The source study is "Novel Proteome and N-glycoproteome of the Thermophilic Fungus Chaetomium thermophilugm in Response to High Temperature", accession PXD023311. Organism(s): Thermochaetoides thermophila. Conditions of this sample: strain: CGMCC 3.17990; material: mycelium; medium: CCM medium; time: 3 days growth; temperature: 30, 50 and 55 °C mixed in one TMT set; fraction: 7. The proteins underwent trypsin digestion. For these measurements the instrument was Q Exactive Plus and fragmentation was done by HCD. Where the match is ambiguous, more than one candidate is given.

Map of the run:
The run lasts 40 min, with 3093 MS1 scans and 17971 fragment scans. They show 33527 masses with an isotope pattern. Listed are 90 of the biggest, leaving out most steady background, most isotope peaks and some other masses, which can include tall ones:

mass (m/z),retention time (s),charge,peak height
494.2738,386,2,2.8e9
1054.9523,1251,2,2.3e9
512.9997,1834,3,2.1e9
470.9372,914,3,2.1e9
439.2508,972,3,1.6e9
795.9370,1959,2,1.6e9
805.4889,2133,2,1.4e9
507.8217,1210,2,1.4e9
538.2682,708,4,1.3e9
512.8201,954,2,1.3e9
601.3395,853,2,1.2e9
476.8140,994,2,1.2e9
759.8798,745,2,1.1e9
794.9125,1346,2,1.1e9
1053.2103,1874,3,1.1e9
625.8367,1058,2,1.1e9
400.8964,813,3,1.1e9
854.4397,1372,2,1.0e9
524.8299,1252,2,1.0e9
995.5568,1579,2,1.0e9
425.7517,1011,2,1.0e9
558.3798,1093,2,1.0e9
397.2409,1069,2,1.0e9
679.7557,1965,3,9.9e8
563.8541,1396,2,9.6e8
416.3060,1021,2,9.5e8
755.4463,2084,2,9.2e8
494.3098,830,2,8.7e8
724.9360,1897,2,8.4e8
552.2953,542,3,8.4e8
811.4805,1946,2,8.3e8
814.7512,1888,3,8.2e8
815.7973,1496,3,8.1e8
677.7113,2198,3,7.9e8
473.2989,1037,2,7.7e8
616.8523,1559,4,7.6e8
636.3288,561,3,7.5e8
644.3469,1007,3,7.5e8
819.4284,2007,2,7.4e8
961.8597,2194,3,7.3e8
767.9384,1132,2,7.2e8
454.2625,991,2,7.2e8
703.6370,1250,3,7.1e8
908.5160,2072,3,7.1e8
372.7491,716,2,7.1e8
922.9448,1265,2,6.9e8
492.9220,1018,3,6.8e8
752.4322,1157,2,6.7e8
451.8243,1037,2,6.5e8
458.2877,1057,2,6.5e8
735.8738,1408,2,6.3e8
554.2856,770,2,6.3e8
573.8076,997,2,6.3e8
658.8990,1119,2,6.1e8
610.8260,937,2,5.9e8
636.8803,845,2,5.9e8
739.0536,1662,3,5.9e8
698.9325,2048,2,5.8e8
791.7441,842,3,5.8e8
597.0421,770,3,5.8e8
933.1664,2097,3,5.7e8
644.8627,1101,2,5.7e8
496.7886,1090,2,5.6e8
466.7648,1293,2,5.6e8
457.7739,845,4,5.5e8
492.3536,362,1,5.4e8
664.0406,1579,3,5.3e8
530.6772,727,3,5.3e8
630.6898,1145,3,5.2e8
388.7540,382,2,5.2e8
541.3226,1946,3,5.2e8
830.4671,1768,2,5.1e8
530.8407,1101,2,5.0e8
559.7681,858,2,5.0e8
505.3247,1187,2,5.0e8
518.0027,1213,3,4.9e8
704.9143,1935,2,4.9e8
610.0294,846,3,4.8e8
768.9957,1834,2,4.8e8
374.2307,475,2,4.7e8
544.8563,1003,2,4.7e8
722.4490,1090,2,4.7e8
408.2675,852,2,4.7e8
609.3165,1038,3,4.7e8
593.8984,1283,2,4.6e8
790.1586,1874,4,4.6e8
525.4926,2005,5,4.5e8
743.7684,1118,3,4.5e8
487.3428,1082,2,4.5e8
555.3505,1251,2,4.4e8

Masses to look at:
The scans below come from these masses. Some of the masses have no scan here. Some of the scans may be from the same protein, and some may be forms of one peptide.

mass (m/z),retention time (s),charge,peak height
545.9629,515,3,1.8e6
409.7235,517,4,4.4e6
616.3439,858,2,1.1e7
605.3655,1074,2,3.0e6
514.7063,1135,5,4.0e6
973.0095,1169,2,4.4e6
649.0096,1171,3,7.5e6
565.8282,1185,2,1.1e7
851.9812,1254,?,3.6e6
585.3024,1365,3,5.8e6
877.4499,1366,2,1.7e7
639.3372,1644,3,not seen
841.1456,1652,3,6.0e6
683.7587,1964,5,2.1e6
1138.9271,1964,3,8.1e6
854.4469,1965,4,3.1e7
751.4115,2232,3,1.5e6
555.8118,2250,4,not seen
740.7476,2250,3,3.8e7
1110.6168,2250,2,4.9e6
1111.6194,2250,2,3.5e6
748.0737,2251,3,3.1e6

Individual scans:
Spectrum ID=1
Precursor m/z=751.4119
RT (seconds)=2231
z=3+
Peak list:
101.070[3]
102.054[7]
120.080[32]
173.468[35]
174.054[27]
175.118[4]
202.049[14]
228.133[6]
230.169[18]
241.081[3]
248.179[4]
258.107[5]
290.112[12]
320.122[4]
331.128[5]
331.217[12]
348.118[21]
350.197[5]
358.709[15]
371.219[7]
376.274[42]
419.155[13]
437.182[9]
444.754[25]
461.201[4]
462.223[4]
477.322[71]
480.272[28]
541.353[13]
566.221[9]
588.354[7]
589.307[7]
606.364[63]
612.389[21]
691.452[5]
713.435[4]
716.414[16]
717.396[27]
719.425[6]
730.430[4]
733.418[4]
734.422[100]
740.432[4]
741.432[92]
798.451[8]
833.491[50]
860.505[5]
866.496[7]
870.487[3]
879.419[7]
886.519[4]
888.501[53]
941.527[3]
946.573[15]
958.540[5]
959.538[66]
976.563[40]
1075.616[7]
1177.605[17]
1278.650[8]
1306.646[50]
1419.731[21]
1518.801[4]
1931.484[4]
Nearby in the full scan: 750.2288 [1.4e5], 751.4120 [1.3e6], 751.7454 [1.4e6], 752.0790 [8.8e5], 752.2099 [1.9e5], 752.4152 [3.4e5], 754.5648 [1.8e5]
Fragment matches: 376.274 -> y1; 477.322 -> y2; 606.364 -> y3; 734.422 -> y4; 833.491 -> y5; 946.573 -> y6; 1075.616 -> y7; 331.217 -> b1; 541.353 -> b3; 612.389 -> b4; 741.432 -> b5; 888.501 -> b6; 959.538 -> b7; 1177.605 -> b8; 1306.646 -> b9; 1419.731 -> b10; 1518.801 -> b11; 588.354 -> y3-H2O; 716.414 -> y4-H2O; 717.396 -> y4-NH3; 358.709 -> y4-H2O++; 870.487 -> b6-H2O; 941.527 -> b7-H2O; 713.435 -> a5; 860.505 -> a6; 1278.650 -> a9; 228.133 -> VQ internal; 258.107 -> QE internal; 290.112 -> AW(+31.99) internal; 320.122 -> W(+31.99)E-CO internal; 348.118 -> W(+31.99)E internal; 419.155 -> AW(+31.99)E internal; 437.182 -> FAW(+31.99) internal; 461.201 -> W(+31.99)EL internal; 566.221 -> EFAW(+31.99) internal; 101.070 -> imm(Q); 102.054 -> imm(E); 120.080 -> imm(F); 230.169 -> cleaved tag
Top candidate: (+229.16)-TPLAEFAW(+31.99)ELVQETK(+229.16) 90%
From: Aminoglycoside phosphotransferase domain-containing protein (CTHT_0003060, G0RZI3, Chaetomium thermophilum)

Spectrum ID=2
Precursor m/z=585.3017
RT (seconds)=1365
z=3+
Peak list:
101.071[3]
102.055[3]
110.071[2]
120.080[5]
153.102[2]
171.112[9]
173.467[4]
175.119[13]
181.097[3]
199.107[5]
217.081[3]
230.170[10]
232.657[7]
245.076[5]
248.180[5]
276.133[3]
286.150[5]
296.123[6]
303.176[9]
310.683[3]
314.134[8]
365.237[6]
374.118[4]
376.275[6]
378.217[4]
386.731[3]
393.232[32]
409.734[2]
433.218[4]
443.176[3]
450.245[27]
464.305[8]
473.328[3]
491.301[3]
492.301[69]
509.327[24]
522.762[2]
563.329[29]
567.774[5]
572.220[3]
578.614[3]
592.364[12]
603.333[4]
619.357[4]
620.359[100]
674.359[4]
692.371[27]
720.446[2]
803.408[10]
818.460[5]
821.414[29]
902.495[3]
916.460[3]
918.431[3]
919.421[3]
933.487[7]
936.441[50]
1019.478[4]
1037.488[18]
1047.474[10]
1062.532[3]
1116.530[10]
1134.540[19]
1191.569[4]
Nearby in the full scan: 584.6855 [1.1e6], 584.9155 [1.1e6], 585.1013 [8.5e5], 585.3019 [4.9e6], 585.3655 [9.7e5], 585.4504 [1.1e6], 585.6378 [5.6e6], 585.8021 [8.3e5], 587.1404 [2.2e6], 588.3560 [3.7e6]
Fragment matches: 175.119 -> y1; 303.176 -> y2; 450.245 -> y3; 563.329 -> y4; 692.371 -> y5; 821.414 -> y6; 936.441 -> y7; 1037.488 -> y8; 1134.540 -> y9; 567.774 -> y9++; 393.232 -> b1; 492.301 -> b2; 620.359 -> b3; 818.460 -> b5; 933.487 -> b6; 1062.532 -> b7; 1191.569 -> b8; 286.150 -> y2-NH3; 433.218 -> y3-NH3; 674.359 -> y5-H2O; 803.408 -> y6-H2O; 918.431 -> y7-H2O; 919.421 -> y7-NH3; 1019.478 -> y8-H2O; 1116.530 -> y9-H2O; 603.333 -> b3-NH3; 916.460 -> b6-NH3; 365.237 -> a1; 464.305 -> a2; 592.364 -> a3; 171.112 -> PT-CO internal; 181.097 -> PT-H2O internal; 199.107 -> PT internal; 217.081 -> TD internal; 245.076 -> DE internal; 276.133 -> FQ internal; 296.123 -> PTD-H2O internal; 314.134 -> PTD internal; 374.118 -> DEE internal; 443.176 -> PTDE internal; 572.220 -> PTDEE internal; 101.071 -> imm(Q); 102.055 -> imm(E); 120.080 -> imm(F); 230.170 -> cleaved tag
Top candidate: (+229.16)-YVQPTDEELFQR 99%
From: Cytochrome b mRNA-processing protein 4 (CTHT_0014400, G0S1Q1, Chaetomium thermophilum)

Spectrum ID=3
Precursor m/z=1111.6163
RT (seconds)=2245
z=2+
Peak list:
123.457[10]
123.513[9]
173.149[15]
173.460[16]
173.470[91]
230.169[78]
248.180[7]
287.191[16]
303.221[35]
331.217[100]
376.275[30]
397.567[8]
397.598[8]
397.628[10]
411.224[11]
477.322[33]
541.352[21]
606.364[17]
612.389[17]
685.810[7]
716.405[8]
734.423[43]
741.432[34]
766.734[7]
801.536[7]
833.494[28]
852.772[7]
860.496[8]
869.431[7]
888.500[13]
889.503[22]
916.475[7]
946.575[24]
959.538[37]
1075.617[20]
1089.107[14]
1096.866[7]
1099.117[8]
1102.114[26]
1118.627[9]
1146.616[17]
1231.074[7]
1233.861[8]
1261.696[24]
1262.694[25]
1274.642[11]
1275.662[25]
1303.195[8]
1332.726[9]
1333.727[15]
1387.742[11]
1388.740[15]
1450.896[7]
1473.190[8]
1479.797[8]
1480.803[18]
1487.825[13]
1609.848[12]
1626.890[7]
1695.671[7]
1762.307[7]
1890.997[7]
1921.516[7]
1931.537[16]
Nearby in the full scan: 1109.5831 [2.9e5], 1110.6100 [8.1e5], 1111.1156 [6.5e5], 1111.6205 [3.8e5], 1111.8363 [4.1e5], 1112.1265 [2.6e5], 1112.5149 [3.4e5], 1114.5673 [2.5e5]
Fragment matches: 376.275 -> y1; 477.322 -> y2; 606.364 -> y3; 734.423 -> y4; 833.494 -> y5; 946.575 -> y6; 1075.617 -> y7; 1261.696 -> y8; 1332.726 -> y9; 1479.797 -> y10; 331.217 -> b1; 541.352 -> b3; 612.389 -> b4; 741.432 -> b5; 888.500 -> b6; 959.538 -> b7; 1387.742 -> b10; 716.405 -> y4-H2O; 303.221 -> a1; 411.224 -> PLAE internal; 230.169 -> cleaved tag; 889.503 -> b6 13C; 1262.694 -> y8 13C; 1333.727 -> y9 13C; 1388.740 -> b10 13C; 1480.803 -> y10 13C
Top candidate: (+229.16)-TPLAEFAWELVQETK(+229.16) isolated at M+2 99%
From: Aminoglycoside phosphotransferase domain-containing protein (CTHT_0003060, G0RZI3, Chaetomium thermophilum)

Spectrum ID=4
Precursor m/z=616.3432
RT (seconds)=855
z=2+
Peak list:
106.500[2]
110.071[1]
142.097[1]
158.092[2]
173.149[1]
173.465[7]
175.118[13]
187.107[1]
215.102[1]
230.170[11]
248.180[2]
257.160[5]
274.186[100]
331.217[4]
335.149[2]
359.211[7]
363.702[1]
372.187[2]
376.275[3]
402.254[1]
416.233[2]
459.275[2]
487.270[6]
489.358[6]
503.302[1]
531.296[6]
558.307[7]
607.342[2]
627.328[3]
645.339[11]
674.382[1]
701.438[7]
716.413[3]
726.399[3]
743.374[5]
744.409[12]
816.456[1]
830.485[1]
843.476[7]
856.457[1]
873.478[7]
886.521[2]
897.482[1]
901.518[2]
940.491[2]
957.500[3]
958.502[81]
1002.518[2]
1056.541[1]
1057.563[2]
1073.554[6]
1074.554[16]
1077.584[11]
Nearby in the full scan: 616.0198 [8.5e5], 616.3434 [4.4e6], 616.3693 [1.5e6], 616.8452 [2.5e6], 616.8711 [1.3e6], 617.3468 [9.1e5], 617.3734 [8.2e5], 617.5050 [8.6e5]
Fragment matches: 175.118 -> y1; 274.186 -> y2; 674.382 -> y6; 816.456 -> y8; 873.478 -> y9; 359.211 -> b1; 416.233 -> b2; 487.270 -> b3; 558.307 -> b4; 645.339 -> b5; 744.409 -> b6; 843.476 -> b7; 958.502 -> b8; 1057.563 -> b9; 158.092 -> y1-NH3; 257.160 -> y2-NH3; 372.187 -> y3-NH3; 856.457 -> y9-NH3; 627.328 -> b5-H2O; 726.399 -> b6-H2O; 940.491 -> b8-H2O; 331.217 -> a1; 459.275 -> a3; 716.413 -> a6; 607.342 -> p-H2O++; 187.107 -> SV internal; 215.102 -> VD internal; 230.170 -> cleaved tag
Top candidate: (+229.16)-EGAASVVDVR 99%
From: Lethal giant larvae (Lgl)-like C-terminal domain-containing protein (CTHT_0016850, G0S2D5, Chaetomium thermophilum)

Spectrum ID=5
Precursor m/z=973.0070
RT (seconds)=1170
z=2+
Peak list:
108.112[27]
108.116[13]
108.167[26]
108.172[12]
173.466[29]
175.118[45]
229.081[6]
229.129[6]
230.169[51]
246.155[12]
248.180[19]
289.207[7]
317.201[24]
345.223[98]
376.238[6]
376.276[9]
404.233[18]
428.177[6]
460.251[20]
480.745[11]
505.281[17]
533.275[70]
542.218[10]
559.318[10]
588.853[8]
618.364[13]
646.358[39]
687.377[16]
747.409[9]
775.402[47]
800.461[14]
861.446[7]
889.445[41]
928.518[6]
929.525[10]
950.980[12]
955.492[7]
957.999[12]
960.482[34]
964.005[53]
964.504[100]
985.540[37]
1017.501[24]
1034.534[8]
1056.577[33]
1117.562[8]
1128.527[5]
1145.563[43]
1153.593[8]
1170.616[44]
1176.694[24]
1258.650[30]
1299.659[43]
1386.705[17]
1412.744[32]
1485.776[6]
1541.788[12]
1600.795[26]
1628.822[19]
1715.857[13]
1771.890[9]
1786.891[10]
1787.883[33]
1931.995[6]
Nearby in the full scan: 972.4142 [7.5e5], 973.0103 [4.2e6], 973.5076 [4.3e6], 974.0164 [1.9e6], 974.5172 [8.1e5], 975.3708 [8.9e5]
Fragment matches: 175.118 -> y1; 246.155 -> y2; 345.223 -> y3; 460.251 -> y4; 559.318 -> y5; 687.377 -> y6; 800.461 -> y7; 928.518 -> y8; 985.540 -> y9; 1056.577 -> y10; 1170.616 -> y11; 1299.659 -> y12; 1412.744 -> y13; 1541.788 -> y14; 1628.822 -> y15; 317.201 -> b1; 404.233 -> b2; 533.275 -> b3; 646.358 -> b4; 775.402 -> b5; 889.445 -> b6; 960.482 -> b7; 1017.501 -> b8; 1145.563 -> b9; 1258.650 -> b10; 1386.705 -> b11; 1485.776 -> b12; 1600.795 -> b13; 229.129 -> y2-NH3; 1153.593 -> y11-NH3; 1128.527 -> b9-NH3; 289.207 -> a1; 376.238 -> a2; 505.281 -> a3; 618.364 -> a4; 747.409 -> a5; 861.446 -> a6; 1117.562 -> a9; 964.005 -> p-H2O++; 964.504 -> p-NH3++; 230.169 -> cleaved tag
Top candidate: (+229.16)-SSEIENAGQLQVDVAR 99%
From: Lethal giant larvae (Lgl)-like C-terminal domain-containing protein (CTHT_0016850, G0S2D5, Chaetomium thermophilum)

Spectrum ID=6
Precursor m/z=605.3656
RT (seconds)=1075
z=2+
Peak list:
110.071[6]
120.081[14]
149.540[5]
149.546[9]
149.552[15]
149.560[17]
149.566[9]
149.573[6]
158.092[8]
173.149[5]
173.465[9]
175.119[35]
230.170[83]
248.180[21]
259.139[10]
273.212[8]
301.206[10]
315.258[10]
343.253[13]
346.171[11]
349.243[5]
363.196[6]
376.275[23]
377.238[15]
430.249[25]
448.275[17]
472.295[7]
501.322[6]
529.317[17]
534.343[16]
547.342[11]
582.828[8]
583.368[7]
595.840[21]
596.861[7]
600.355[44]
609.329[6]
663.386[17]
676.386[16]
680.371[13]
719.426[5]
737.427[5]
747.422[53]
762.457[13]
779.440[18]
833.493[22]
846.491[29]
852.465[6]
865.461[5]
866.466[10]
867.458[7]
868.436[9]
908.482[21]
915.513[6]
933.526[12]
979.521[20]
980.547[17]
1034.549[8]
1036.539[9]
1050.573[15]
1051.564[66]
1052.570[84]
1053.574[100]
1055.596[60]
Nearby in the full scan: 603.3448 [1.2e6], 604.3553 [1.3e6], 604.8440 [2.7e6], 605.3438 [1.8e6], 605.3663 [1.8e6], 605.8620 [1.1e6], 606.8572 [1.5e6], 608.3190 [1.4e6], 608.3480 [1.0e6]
Fragment matches: 376.275 -> y1; 534.343 -> y3; 663.386 -> y4; 762.457 -> y5; 833.493 -> y6; 377.238 -> b1; 448.275 -> b2; 547.342 -> b3; 676.386 -> b4; 349.243 -> a1; 120.081 -> imm(F); 230.170 -> cleaved tag
Top candidate: (+229.16)-FAVEGTK(+229.16) 90%
From: PCI domain-containing protein (CTHT_0034350, G0S666, Chaetomium thermophilum)
Probable co-eluting peptide: (+229.16)-AEVAFVSTR (2+), giving 175.119 -> y1; 363.196 -> y3; 430.249 -> b2; 529.317 -> b3; 600.355 -> b4; 680.371 -> y6; 747.422 -> b5; 779.440 -> y7; 846.491 -> b6; 908.482 -> y8; 933.526 -> b7

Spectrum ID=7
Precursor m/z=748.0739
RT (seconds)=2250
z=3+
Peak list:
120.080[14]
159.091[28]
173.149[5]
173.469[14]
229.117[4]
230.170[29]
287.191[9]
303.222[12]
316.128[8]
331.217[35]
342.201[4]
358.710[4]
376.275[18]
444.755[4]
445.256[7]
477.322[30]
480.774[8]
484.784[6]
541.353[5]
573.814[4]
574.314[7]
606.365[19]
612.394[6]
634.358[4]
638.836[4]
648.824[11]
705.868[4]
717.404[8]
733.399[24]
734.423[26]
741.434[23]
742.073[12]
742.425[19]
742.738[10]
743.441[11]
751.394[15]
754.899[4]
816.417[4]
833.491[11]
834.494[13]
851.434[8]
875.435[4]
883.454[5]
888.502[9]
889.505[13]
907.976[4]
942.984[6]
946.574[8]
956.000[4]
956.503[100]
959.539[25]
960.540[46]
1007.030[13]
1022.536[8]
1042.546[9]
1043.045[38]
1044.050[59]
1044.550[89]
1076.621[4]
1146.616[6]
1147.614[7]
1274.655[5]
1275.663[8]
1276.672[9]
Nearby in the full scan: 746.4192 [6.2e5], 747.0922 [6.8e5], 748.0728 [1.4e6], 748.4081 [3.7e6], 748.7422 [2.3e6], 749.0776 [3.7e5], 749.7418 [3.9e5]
Relative to scan 1, the neutral mass is about 10.01 Da lighter. Recurring here: scan 1's b6, b7, y1, y2, y3, y4, y5 and y6.
Fragment matches: 376.275 -> y1; 477.322 -> y2; 606.365 -> y3; 734.423 -> y4; 833.491 -> y5; 946.574 -> y6; 751.394 -> y10++; 851.434 -> y12++; 907.976 -> y13++; 956.503 -> y14++; 331.217 -> b1; 541.353 -> b3; 612.394 -> b4; 741.434 -> b5; 888.502 -> b6; 959.539 -> b7; 358.710 -> y4-H2O++; 303.222 -> a1; 742.073 -> p-H2O+++; 120.080 -> imm(F); 159.091 -> imm(W); 230.170 -> cleaved tag
Top candidate: (+229.16)-TPLAEFAWELVQETK(+229.16) and a sodium ion in place of a proton (+21.982 Da), position not fixed by the fragments 90%
From: Aminoglycoside phosphotransferase domain-containing protein (CTHT_0003060, G0RZI3, Chaetomium thermophilum)

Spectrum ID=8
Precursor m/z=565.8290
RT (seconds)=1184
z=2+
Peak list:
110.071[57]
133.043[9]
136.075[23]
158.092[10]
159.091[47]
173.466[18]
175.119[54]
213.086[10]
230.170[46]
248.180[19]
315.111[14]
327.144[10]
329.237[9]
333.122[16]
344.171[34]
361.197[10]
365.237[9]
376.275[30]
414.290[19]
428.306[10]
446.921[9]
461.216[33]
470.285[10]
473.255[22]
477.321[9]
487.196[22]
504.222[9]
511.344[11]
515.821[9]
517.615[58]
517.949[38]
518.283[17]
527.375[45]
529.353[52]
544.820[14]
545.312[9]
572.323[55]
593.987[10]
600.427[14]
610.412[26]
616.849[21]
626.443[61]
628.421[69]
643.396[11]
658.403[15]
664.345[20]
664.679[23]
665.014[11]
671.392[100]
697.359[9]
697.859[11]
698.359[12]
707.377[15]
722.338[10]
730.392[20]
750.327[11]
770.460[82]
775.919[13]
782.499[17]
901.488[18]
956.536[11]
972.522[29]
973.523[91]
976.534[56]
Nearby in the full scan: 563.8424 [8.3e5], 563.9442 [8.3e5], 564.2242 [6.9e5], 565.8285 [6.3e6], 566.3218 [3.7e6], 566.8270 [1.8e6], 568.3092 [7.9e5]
Fragment matches: 175.119 -> y1; 361.197 -> y2; 658.403 -> y5; 473.255 -> b3; 572.323 -> b4; 671.392 -> b5; 770.460 -> b6; 956.536 -> b7; 158.092 -> y1-NH3; 344.171 -> y2-NH3; 643.396 -> a5; 159.091 -> imm(W); 230.170 -> cleaved tag
Top candidate: (+229.16)-GGEVVVWR 99%
From: Lethal giant larvae (Lgl)-like C-terminal domain-containing protein (CTHT_0016850, G0S2D5, Chaetomium thermophilum)

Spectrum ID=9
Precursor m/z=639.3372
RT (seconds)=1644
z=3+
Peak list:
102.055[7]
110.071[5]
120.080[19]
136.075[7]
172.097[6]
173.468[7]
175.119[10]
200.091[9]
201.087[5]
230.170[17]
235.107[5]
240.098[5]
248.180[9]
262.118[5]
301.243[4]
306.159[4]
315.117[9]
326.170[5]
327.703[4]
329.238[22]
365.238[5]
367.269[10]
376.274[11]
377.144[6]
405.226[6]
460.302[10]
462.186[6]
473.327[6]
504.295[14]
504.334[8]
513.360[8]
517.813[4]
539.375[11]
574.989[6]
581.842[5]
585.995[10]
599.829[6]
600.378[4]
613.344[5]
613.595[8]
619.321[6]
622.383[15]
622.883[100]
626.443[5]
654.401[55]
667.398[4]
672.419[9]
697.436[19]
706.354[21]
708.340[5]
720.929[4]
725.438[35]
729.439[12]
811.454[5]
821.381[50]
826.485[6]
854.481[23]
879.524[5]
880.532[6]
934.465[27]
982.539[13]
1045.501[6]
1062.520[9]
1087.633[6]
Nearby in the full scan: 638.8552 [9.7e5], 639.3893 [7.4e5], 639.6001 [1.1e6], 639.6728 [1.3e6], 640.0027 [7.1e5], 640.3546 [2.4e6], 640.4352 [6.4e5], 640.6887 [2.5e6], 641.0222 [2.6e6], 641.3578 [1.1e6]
Fragment matches: 175.119 -> y1; 306.159 -> y2; 405.226 -> y3; 504.295 -> y4; 619.321 -> y5; 706.354 -> y6; 821.381 -> y7; 934.465 -> y8; 1062.520 -> y9; 329.238 -> b1; 539.375 -> b3; 654.401 -> b4; 725.438 -> b5; 854.481 -> b6; 982.539 -> b7; 1045.501 -> y9-NH3; 301.243 -> a1; 826.485 -> a6; 201.087 -> AE internal; 326.170 -> PLD internal; 102.055 -> imm(E); 230.170 -> cleaved tag
Top candidate: (+229.16)-VPLDAEQLDSDVVMR 99%
From: 5'-3' exoribonuclease 1 (CTHT_0028500, G0S7R0, Chaetomium thermophilum)

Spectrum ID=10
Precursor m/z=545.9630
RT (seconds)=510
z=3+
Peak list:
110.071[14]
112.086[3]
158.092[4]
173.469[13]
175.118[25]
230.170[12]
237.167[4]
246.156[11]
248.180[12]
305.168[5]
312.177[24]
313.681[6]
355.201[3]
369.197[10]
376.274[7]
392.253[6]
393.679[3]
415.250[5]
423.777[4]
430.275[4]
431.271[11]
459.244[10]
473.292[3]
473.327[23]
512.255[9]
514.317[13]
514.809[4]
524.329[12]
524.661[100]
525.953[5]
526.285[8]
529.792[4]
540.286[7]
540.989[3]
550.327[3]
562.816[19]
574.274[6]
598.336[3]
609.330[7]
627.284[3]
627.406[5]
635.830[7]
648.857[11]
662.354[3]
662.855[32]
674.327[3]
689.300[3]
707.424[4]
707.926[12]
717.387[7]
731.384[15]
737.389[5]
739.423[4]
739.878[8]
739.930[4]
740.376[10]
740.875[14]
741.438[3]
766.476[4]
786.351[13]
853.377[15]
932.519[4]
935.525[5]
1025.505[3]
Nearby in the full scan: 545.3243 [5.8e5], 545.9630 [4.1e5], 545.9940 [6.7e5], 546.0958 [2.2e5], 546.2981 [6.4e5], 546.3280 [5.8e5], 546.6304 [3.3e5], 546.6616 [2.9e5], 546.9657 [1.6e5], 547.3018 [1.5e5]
Fragment matches: 175.118 -> y1; 312.177 -> y2; 512.255 -> y4; 627.284 -> y5; 853.377 -> y7; 415.250 -> b2; 514.317 -> b3; 627.406 -> b4; 392.253 -> b5++; 562.816 -> b8++; 598.336 -> b9++; 662.855 -> b10++; 731.384 -> b11++; 158.092 -> y1-NH3; 766.476 -> b5-NH3; 540.286 -> p-NH3+++; 110.071 -> imm(H); 112.086 -> imm(R-NH3); 230.170 -> cleaved tag
Top candidate: (+229.16)-NAVIRPEDAEHR 99%
From: 5'-3' exoribonuclease 1 (CTHT_0028500, G0S7R0, Chaetomium thermophilum)

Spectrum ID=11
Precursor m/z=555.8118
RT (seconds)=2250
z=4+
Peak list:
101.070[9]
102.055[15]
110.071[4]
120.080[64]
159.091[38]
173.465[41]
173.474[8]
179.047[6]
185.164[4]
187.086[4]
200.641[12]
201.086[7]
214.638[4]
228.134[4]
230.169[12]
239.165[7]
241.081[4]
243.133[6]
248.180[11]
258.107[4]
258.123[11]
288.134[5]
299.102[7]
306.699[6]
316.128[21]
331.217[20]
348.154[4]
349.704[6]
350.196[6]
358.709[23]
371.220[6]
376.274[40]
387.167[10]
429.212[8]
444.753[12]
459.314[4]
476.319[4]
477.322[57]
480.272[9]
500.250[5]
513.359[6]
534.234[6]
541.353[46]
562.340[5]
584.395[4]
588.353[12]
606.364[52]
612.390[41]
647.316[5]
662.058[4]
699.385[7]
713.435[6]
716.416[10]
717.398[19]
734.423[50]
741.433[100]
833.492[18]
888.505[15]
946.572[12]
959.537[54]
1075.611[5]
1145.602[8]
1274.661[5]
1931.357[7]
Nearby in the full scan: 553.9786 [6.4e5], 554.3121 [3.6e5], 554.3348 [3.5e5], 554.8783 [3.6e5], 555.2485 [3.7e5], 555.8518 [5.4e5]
Against scan 7, this peptide measures about 21.98 Da lighter. Shared peaks include scan 7's b6, b7, y1, y2, y3, y4, y5 and y6.
Fragment matches: 376.274 -> y1; 477.322 -> y2; 239.165 -> y2++; 606.364 -> y3; 734.423 -> y4; 833.492 -> y5; 946.572 -> y6; 1075.611 -> y7; 331.217 -> b1; 541.353 -> b3; 612.390 -> b4; 741.433 -> b5; 888.505 -> b6; 959.537 -> b7; 1274.661 -> b9; 459.314 -> y2-H2O; 588.353 -> y3-H2O; 716.416 -> y4-H2O; 717.398 -> y4-NH3; 358.709 -> y4-H2O++; 513.359 -> a3; 584.395 -> a4; 713.435 -> a5; 201.086 -> AE internal; 228.134 -> VQ internal; 243.133 -> EL internal; 258.107 -> QE internal; 258.123 -> AW internal; 288.134 -> WE-CO internal; 316.128 -> WE internal; 348.154 -> AEF internal; 387.167 -> AWE internal; 429.212 -> WEL internal; 500.250 -> AWEL internal; 534.234 -> EFAW internal; 101.070 -> imm(Q); 102.055 -> imm(E); 120.080 -> imm(F); 159.091 -> imm(W); 230.169 -> cleaved tag
Top candidate: (+229.16)-TPLAEFAWELVQETK(+229.16) 99%
From: Aminoglycoside phosphotransferase domain-containing protein (CTHT_0003060, G0RZI3, Chaetomium thermophilum)

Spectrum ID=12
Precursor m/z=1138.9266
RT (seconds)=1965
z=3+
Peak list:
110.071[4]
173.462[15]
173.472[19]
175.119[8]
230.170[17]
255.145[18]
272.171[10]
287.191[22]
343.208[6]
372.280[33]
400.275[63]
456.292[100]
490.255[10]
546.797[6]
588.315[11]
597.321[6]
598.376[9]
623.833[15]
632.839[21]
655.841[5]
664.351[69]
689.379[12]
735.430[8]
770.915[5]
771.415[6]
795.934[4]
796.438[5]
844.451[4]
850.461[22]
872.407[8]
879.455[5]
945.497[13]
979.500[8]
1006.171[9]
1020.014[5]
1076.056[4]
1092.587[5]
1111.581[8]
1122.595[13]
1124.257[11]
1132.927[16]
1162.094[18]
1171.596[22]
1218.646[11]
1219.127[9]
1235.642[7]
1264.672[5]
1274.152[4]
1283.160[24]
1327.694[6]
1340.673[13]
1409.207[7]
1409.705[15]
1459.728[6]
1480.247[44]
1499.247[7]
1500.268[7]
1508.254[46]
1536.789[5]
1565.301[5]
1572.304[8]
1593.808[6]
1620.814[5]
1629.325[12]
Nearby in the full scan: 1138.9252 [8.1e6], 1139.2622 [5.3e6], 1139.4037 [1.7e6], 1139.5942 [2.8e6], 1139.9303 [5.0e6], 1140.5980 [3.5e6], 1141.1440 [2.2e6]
Fragment matches: 175.119 -> y1; 272.171 -> y2; 343.208 -> y3; 456.292 -> y4; 945.497 -> y9; 1171.596 -> y11; 1327.694 -> y12; 664.351 -> y12++; 1076.056 -> y19++; 1111.581 -> y20++; 1162.094 -> y21++; 1218.646 -> y22++; 1283.160 -> y23++; 1340.673 -> y24++; 1409.207 -> y25++; 1459.728 -> y26++; 1508.254 -> y27++; 287.191 -> b1; 400.275 -> b2; 598.376 -> b4; 735.430 -> b5; 850.461 -> b6; 979.500 -> b7; 490.255 -> b7++; 1092.587 -> b8; 546.797 -> b8++; 597.321 -> b9++; 1264.672 -> b10; 632.839 -> b10++; 689.379 -> b11++; 770.915 -> b12++; 844.451 -> b13++; 1122.595 -> b18++; 1235.642 -> b20++; 1480.247 -> b25++; 1536.789 -> b26++; 1572.304 -> b27++; 255.145 -> y2-NH3; 655.841 -> y12-NH3++; 1274.152 -> y23-H2O++; 1499.247 -> y27-H2O++; 588.315 -> b9-H2O++; 623.833 -> b10-H2O++; 372.280 -> a2; 1132.927 -> p-H2O+++; 110.071 -> imm(H); 230.170 -> cleaved tag; 771.415 -> b12++ 13C; 1409.705 -> y25++ 13C
Top candidate: (+229.16)-GLPTHDEITALYFSVVDRPESSSLDLAPR 99%
From: Aminoglycoside phosphotransferase domain-containing protein (CTHT_0003060, G0RZI3, Chaetomium thermophilum)

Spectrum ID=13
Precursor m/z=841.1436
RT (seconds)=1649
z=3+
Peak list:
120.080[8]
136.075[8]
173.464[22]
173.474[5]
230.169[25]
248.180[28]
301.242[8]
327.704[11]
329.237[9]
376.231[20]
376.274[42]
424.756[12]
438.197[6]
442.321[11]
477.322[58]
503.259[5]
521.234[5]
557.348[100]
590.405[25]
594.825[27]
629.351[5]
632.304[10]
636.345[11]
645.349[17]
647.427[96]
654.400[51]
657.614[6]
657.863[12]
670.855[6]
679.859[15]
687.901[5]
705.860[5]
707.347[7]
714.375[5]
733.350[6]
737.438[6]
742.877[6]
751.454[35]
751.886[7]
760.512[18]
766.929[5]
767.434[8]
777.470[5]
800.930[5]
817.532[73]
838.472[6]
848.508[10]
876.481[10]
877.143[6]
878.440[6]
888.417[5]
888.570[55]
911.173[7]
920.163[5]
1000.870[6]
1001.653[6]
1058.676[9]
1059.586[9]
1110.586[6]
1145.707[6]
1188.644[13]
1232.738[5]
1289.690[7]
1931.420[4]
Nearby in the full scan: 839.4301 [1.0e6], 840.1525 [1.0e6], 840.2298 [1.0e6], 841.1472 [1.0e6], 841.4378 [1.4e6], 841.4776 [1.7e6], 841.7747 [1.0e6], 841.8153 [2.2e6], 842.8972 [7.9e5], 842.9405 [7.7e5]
Fragment matches: 376.274 -> y1; 477.322 -> y2; 590.405 -> y3; 647.427 -> y4; 760.512 -> y5; 817.532 -> y6; 888.570 -> y7; 1001.653 -> y8; 1058.676 -> y9; 1145.707 -> y10; 1232.738 -> y11; 329.237 -> b1; 442.321 -> b2; 557.348 -> b3; 654.400 -> b4; 751.454 -> b5; 848.508 -> b6; 1188.644 -> b9; 1289.690 -> b10; 301.242 -> a1; 438.197 -> PPNE internal; 503.259 -> PPPPN internal; 632.304 -> PPPPNE internal; 230.169 -> cleaved tag
Top candidate: (+229.16)-VIDPPPPNETSSGIAGLGLTK(+229.16) 99%
From: Lethal giant larvae (Lgl)-like C-terminal domain-containing protein (CTHT_0016850, G0S2D5, Chaetomium thermophilum)

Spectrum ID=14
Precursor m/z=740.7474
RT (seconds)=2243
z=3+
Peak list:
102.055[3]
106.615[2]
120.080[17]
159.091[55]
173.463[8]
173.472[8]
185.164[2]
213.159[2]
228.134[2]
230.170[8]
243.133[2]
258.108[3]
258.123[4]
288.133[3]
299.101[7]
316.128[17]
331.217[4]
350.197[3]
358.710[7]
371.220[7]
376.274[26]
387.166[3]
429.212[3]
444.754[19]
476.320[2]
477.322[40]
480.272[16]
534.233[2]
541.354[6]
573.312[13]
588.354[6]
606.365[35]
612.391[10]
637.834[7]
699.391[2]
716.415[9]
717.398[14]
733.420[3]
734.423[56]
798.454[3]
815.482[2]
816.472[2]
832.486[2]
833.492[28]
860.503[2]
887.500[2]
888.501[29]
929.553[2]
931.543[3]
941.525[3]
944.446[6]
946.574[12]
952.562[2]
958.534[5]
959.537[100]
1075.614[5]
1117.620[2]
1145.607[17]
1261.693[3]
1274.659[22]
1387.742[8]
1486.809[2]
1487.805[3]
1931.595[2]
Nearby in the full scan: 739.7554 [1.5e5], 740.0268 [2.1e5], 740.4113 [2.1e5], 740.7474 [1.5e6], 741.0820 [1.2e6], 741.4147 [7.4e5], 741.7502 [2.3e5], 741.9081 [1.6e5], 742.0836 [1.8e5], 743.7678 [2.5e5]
Same neutral mass as scan 11, in a different charge state and at about the same time. Recurring here: scan 11's b9, y1, y2, y3, y4, y5, y6 and y7.
Fragment matches: 376.274 -> y1; 477.322 -> y2; 606.365 -> y3; 734.423 -> y4; 833.492 -> y5; 946.574 -> y6; 1075.614 -> y7; 1261.693 -> y8; 331.217 -> b1; 541.354 -> b3; 612.391 -> b4; 888.501 -> b6; 959.537 -> b7; 1145.607 -> b8; 1274.659 -> b9; 1387.742 -> b10; 1486.809 -> b11; 588.354 -> y3-H2O; 716.415 -> y4-H2O; 717.398 -> y4-NH3; 358.710 -> y4-H2O++; 815.482 -> y5-H2O; 816.472 -> y5-NH3; 929.553 -> y6-NH3; 941.525 -> b7-H2O; 860.503 -> a6; 931.543 -> a7; 1117.620 -> a8; 185.164 -> LV-CO internal; 213.159 -> LV internal; 228.134 -> VQ internal; 243.133 -> EL internal; 258.108 -> QE internal; 258.123 -> AW internal; 288.133 -> WE-CO internal; 316.128 -> WE internal; 387.166 -> AWE internal; 429.212 -> WEL internal; 534.233 -> EFAW internal; 102.055 -> imm(E); 120.080 -> imm(F); 159.091 -> imm(W); 230.170 -> cleaved tag; 1487.805 -> b11 13C
Top candidate: (+229.16)-TPLAEFAWELVQETK(+229.16) 99%
From: Aminoglycoside phosphotransferase domain-containing protein (CTHT_0003060, G0RZI3, Chaetomium thermophilum)

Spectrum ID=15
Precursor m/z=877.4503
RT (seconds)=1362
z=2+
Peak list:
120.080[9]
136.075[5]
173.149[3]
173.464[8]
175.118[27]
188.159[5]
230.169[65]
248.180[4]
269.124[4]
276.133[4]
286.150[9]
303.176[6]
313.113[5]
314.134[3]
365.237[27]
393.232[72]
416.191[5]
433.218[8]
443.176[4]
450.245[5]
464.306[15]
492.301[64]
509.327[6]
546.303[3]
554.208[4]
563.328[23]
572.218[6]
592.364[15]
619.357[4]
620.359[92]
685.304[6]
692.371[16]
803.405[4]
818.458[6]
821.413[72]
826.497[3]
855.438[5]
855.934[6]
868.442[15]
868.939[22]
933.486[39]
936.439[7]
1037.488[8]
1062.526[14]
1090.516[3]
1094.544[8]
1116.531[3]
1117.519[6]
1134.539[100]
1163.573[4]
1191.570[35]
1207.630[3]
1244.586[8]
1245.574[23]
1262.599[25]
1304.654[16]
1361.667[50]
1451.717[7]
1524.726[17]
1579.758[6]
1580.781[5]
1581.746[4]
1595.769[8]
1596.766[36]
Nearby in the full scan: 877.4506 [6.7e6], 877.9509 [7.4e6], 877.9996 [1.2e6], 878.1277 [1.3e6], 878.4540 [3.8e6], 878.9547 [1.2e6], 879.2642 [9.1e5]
The same neutral mass as scan 2, at another charge and at about the same time. Shared peaks include that scan's y2, y3, y4, y5, y6, y7, y8 and y9.
Fragment matches: 175.118 -> y1; 303.176 -> y2; 450.245 -> y3; 563.328 -> y4; 692.371 -> y5; 821.413 -> y6; 936.439 -> y7; 1037.488 -> y8; 1134.539 -> y9; 1262.599 -> y10; 1361.667 -> y11; 393.232 -> b1; 492.301 -> b2; 620.359 -> b3; 818.458 -> b5; 933.486 -> b6; 1062.526 -> b7; 1191.570 -> b8; 1304.654 -> b9; 1451.717 -> b10; 286.150 -> y2-NH3; 433.218 -> y3-NH3; 546.303 -> y4-NH3; 803.405 -> y6-H2O; 1116.531 -> y9-H2O; 1117.519 -> y9-NH3; 1244.586 -> y10-H2O; 1245.574 -> y10-NH3; 365.237 -> a1; 464.306 -> a2; 592.364 -> a3; 1163.573 -> a8; 868.442 -> p-H2O++; 868.939 -> p-NH3++; 276.133 -> FQ internal; 314.134 -> PTD internal; 443.176 -> PTDE internal; 572.218 -> PTDEE internal; 685.304 -> PTDEEL internal; 120.080 -> imm(F); 136.075 -> imm(Y); 230.169 -> cleaved tag
Top candidate: (+229.16)-YVQPTDEELFQR 99%
From: Cytochrome b mRNA-processing protein 4 (CTHT_0014400, G0S1Q1, Chaetomium thermophilum)

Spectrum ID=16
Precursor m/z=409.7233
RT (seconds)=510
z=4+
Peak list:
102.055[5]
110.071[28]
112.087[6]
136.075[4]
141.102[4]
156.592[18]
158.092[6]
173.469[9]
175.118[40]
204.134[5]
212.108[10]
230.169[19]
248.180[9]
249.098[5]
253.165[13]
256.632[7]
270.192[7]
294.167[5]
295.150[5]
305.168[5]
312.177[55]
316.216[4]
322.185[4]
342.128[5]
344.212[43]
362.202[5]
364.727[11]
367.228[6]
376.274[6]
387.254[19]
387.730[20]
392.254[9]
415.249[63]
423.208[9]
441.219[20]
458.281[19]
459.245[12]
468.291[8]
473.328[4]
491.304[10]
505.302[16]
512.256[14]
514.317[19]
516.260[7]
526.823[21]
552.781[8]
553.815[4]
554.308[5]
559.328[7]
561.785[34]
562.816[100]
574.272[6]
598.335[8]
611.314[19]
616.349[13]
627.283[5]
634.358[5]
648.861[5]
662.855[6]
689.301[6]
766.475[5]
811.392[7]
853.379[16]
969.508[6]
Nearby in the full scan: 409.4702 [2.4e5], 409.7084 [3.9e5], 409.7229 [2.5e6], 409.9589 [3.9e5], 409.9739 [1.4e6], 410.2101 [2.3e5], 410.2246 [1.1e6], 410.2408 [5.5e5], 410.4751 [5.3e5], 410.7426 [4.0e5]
The same neutral mass as scan 10, at another charge and at about the same time. Recurring here: scan 10's b8++, b9++, b10++, y1, y2, y4, y5 and y7.
Fragment matches: 175.118 -> y1; 312.177 -> y2; 156.592 -> y2++; 441.219 -> y3; 512.256 -> y4; 256.632 -> y4++; 627.283 -> y5; 853.379 -> y7; 561.785 -> y9++; 611.314 -> y10++; 344.212 -> b1; 415.249 -> b2; 514.317 -> b3; 392.254 -> b5++; 505.302 -> b7++; 562.816 -> b8++; 598.335 -> b9++; 662.855 -> b10++; 158.092 -> y1-NH3; 294.167 -> y2-H2O; 295.150 -> y2-NH3; 423.208 -> y3-H2O; 212.108 -> y3-H2O++; 552.781 -> y9-H2O++; 766.475 -> b5-NH3; 553.815 -> b8-H2O++; 554.308 -> b8-NH3++; 316.216 -> a1; 387.254 -> a2; 270.192 -> IR internal; 342.128 -> PED internal; 102.055 -> imm(E); 110.071 -> imm(H); 112.087 -> imm(R-NH3); 230.169 -> cleaved tag
Top candidate: (+229.16)-NAVIRPEDAEHR 99%
From: 5'-3' exoribonuclease 1 (CTHT_0028500, G0S7R0, Chaetomium thermophilum)

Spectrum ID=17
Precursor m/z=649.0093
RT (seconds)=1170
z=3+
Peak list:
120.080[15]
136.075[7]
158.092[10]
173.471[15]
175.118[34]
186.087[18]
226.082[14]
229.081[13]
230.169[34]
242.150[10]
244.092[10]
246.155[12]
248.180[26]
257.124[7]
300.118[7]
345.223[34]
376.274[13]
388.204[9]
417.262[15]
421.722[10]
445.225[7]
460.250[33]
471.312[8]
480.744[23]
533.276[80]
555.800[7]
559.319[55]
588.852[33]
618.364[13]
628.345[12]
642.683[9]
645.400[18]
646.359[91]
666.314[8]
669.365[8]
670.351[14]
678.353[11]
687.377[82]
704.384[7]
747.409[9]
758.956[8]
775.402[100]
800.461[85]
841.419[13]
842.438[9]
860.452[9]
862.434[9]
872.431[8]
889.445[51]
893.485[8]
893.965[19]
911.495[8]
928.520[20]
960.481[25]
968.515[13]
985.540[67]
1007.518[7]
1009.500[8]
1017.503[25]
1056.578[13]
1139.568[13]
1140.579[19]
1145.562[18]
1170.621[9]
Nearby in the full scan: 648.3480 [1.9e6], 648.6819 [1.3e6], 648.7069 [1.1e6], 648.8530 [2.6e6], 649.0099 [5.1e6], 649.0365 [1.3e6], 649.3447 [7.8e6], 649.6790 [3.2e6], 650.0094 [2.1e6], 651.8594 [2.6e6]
The same neutral mass as scan 5, at another charge and at about the same time. Shared peaks include that scan's y4, y5, y6, y7, y8, y9, y10 and y11.
Fragment matches: 175.118 -> y1; 246.155 -> y2; 345.223 -> y3; 460.250 -> y4; 559.319 -> y5; 687.377 -> y6; 800.461 -> y7; 928.520 -> y8; 985.540 -> y9; 1056.578 -> y10; 1170.621 -> y11; 533.276 -> b3; 646.359 -> b4; 775.402 -> b5; 889.445 -> b6; 960.481 -> b7; 1017.503 -> b8; 1145.562 -> b9; 158.092 -> y1-NH3; 669.365 -> y6-H2O; 670.351 -> y6-NH3; 911.495 -> y8-NH3; 968.515 -> y9-NH3; 628.345 -> b4-H2O; 618.364 -> a4; 747.409 -> a5; 186.087 -> NA internal; 226.082 -> EN-H2O internal; 242.150 -> QL internal; 244.092 -> EN internal; 257.124 -> AGQ internal; 230.169 -> cleaved tag
Top candidate: (+229.16)-SSEIENAGQLQVDVAR 99%
From: Lethal giant larvae (Lgl)-like C-terminal domain-containing protein (CTHT_0016850, G0S2D5, Chaetomium thermophilum)

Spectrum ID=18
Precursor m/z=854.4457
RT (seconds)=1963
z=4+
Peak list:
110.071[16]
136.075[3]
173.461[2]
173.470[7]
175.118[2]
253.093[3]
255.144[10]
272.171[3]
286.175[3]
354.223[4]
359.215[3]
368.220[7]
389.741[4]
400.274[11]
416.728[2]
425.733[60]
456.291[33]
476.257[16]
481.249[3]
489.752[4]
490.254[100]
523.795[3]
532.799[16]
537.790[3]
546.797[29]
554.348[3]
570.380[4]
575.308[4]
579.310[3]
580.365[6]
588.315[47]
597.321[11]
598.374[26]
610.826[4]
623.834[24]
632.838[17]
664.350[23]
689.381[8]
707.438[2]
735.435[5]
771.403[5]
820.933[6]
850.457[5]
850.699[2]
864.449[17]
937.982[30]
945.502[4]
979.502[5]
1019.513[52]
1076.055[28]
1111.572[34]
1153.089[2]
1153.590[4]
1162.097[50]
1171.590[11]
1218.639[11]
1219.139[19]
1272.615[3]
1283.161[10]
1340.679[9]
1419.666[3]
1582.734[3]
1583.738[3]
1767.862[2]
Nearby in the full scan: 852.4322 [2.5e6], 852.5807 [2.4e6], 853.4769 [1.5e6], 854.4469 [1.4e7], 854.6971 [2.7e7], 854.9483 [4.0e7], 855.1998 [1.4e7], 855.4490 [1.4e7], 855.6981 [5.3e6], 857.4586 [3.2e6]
Same neutral mass as scan 12, at another charge and at about the same time. Recurring here: scan 12's y11, y12++, y19++, y20++, y21++, y22++, y23++ and y24++.
Fragment matches: 175.118 -> y1; 272.171 -> y2; 456.291 -> y4; 945.502 -> y9; 1171.590 -> y11; 664.350 -> y12++; 771.403 -> y14++; 820.933 -> y15++; 864.449 -> y16++; 937.982 -> y17++; 1019.513 -> y18++; 1076.055 -> y19++; 1111.572 -> y20++; 1162.097 -> y21++; 1218.639 -> y22++; 1283.161 -> y23++; 1340.679 -> y24++; 400.274 -> b2; 598.374 -> b4; 735.435 -> b5; 368.220 -> b5++; 850.457 -> b6; 425.733 -> b6++; 979.502 -> b7; 490.254 -> b7++; 546.797 -> b8++; 597.321 -> b9++; 632.838 -> b10++; 689.381 -> b11++; 255.144 -> y2-NH3; 1153.590 -> y11-H2O; 1153.089 -> y21-H2O++; 580.365 -> b4-H2O; 359.215 -> b5-H2O++; 416.728 -> b6-H2O++; 481.249 -> b7-H2O++; 537.790 -> b8-H2O++; 588.315 -> b9-H2O++; 623.834 -> b10-H2O++; 570.380 -> a4; 707.438 -> a5; 253.093 -> HD internal; 286.175 -> ITA internal; 110.071 -> imm(H); 136.075 -> imm(Y); 1219.139 -> y22++ 13C
Top candidate: (+229.16)-GLPTHDEITALYFSVVDRPESSSLDLAPR 99%
From: Aminoglycoside phosphotransferase domain-containing protein (CTHT_0003060, G0RZI3, Chaetomium thermophilum)

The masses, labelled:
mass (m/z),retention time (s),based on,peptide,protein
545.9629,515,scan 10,(+229.16)-NAVIRPEDAEHR,5'-3' exoribonuclease 1 (G0S7R0)
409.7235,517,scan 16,(+229.16)-NAVIRPEDAEHR,5'-3' exoribonuclease 1 (G0S7R0)
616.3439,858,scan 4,(+229.16)-EGAASVVDVR,Lethal giant larvae (Lgl)-like C-terminal domain-containing protein (G0S2D5)
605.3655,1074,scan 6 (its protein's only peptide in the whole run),(+229.16)-FAVEGTK(+229.16),PCI domain-containing protein (G0S666) (rests on one peptide)
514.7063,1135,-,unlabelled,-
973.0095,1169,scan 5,(+229.16)-SSEIENAGQLQVDVAR,Lethal giant larvae (Lgl)-like C-terminal domain-containing protein (G0S2D5)
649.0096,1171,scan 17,(+229.16)-SSEIENAGQLQVDVAR,Lethal giant larvae (Lgl)-like C-terminal domain-containing protein (G0S2D5)
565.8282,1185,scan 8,(+229.16)-GGEVVVWR,Lethal giant larvae (Lgl)-like C-terminal domain-containing protein (G0S2D5)
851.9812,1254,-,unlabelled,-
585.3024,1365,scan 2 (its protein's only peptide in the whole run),(+229.16)-YVQPTDEELFQR,Cytochrome b mRNA-processing protein 4 (G0S1Q1) (rests on one peptide)
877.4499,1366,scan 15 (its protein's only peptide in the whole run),(+229.16)-YVQPTDEELFQR,Cytochrome b mRNA-processing protein 4 (G0S1Q1) (rests on one peptide)
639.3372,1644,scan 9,(+229.16)-VPLDAEQLDSDVVMR,5'-3' exoribonuclease 1 (G0S7R0)
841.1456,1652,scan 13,(+229.16)-VIDPPPPNETSSGIAGLGLTK(+229.16),Lethal giant larvae (Lgl)-like C-terminal domain-containing protein (G0S2D5)
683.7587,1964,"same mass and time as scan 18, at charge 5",(+229.16)-GLPTHDEITALYFSVVDRPESSSLDLAPR,Aminoglycoside phosphotransferase domain-containing protein (G0RZI3)
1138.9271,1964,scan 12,(+229.16)-GLPTHDEITALYFSVVDRPESSSLDLAPR,Aminoglycoside phosphotransferase domain-containing protein (G0RZI3)
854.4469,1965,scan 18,(+229.16)-GLPTHDEITALYFSVVDRPESSSLDLAPR,Aminoglycoside phosphotransferase domain-containing protein (G0RZI3)
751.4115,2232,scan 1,(+229.16)-TPLAEFAW(+31.99)ELVQETK(+229.16),Aminoglycoside phosphotransferase domain-containing protein (G0RZI3)
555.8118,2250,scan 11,(+229.16)-TPLAEFAWELVQETK(+229.16),Aminoglycoside phosphotransferase domain-containing protein (G0RZI3)
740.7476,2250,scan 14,(+229.16)-TPLAEFAWELVQETK(+229.16),Aminoglycoside phosphotransferase domain-containing protein (G0RZI3)
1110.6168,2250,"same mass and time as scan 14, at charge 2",(+229.16)-TPLAEFAWELVQETK(+229.16),Aminoglycoside phosphotransferase domain-containing protein (G0RZI3)
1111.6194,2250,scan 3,(+229.16)-TPLAEFAWELVQETK(+229.16) isolated at M+2,Aminoglycoside phosphotransferase domain-containing protein (G0RZI3)
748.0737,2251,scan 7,"(+229.16)-TPLAEFAWELVQETK(+229.16) plus a sodium ion in place of a proton (+21.982 Da), site not determined",Aminoglycoside phosphotransferase domain-containing protein (G0RZI3)

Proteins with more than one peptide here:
- Scans 1, 3, 7, 11, 12, 14 and 18: 2 peptides of Aminoglycoside phosphotransferase domain-containing protein (CTHT_0003060, G0RZI3, Chaetomium thermophilum). These scans cover residues 283-311 and 361-375 of its 406 residues.
- Scans 4, 5, 8, 13 and 17: 4 peptides of Lethal giant larvae (Lgl)-like C-terminal domain-containing protein (CTHT_0016850, G0S2D5, Chaetomium thermophilum). These scans cover residues 85-105, 107-116, 525-540 and 574-581 of its 1065 residues.
- Scans 9, 10 and 16: 2 peptides of 5'-3' exoribonuclease 1 (CTHT_0028500, G0S7R0, Chaetomium thermophilum). These scans cover residues 1099-1113 and 1139-1150 of its 1461 residues.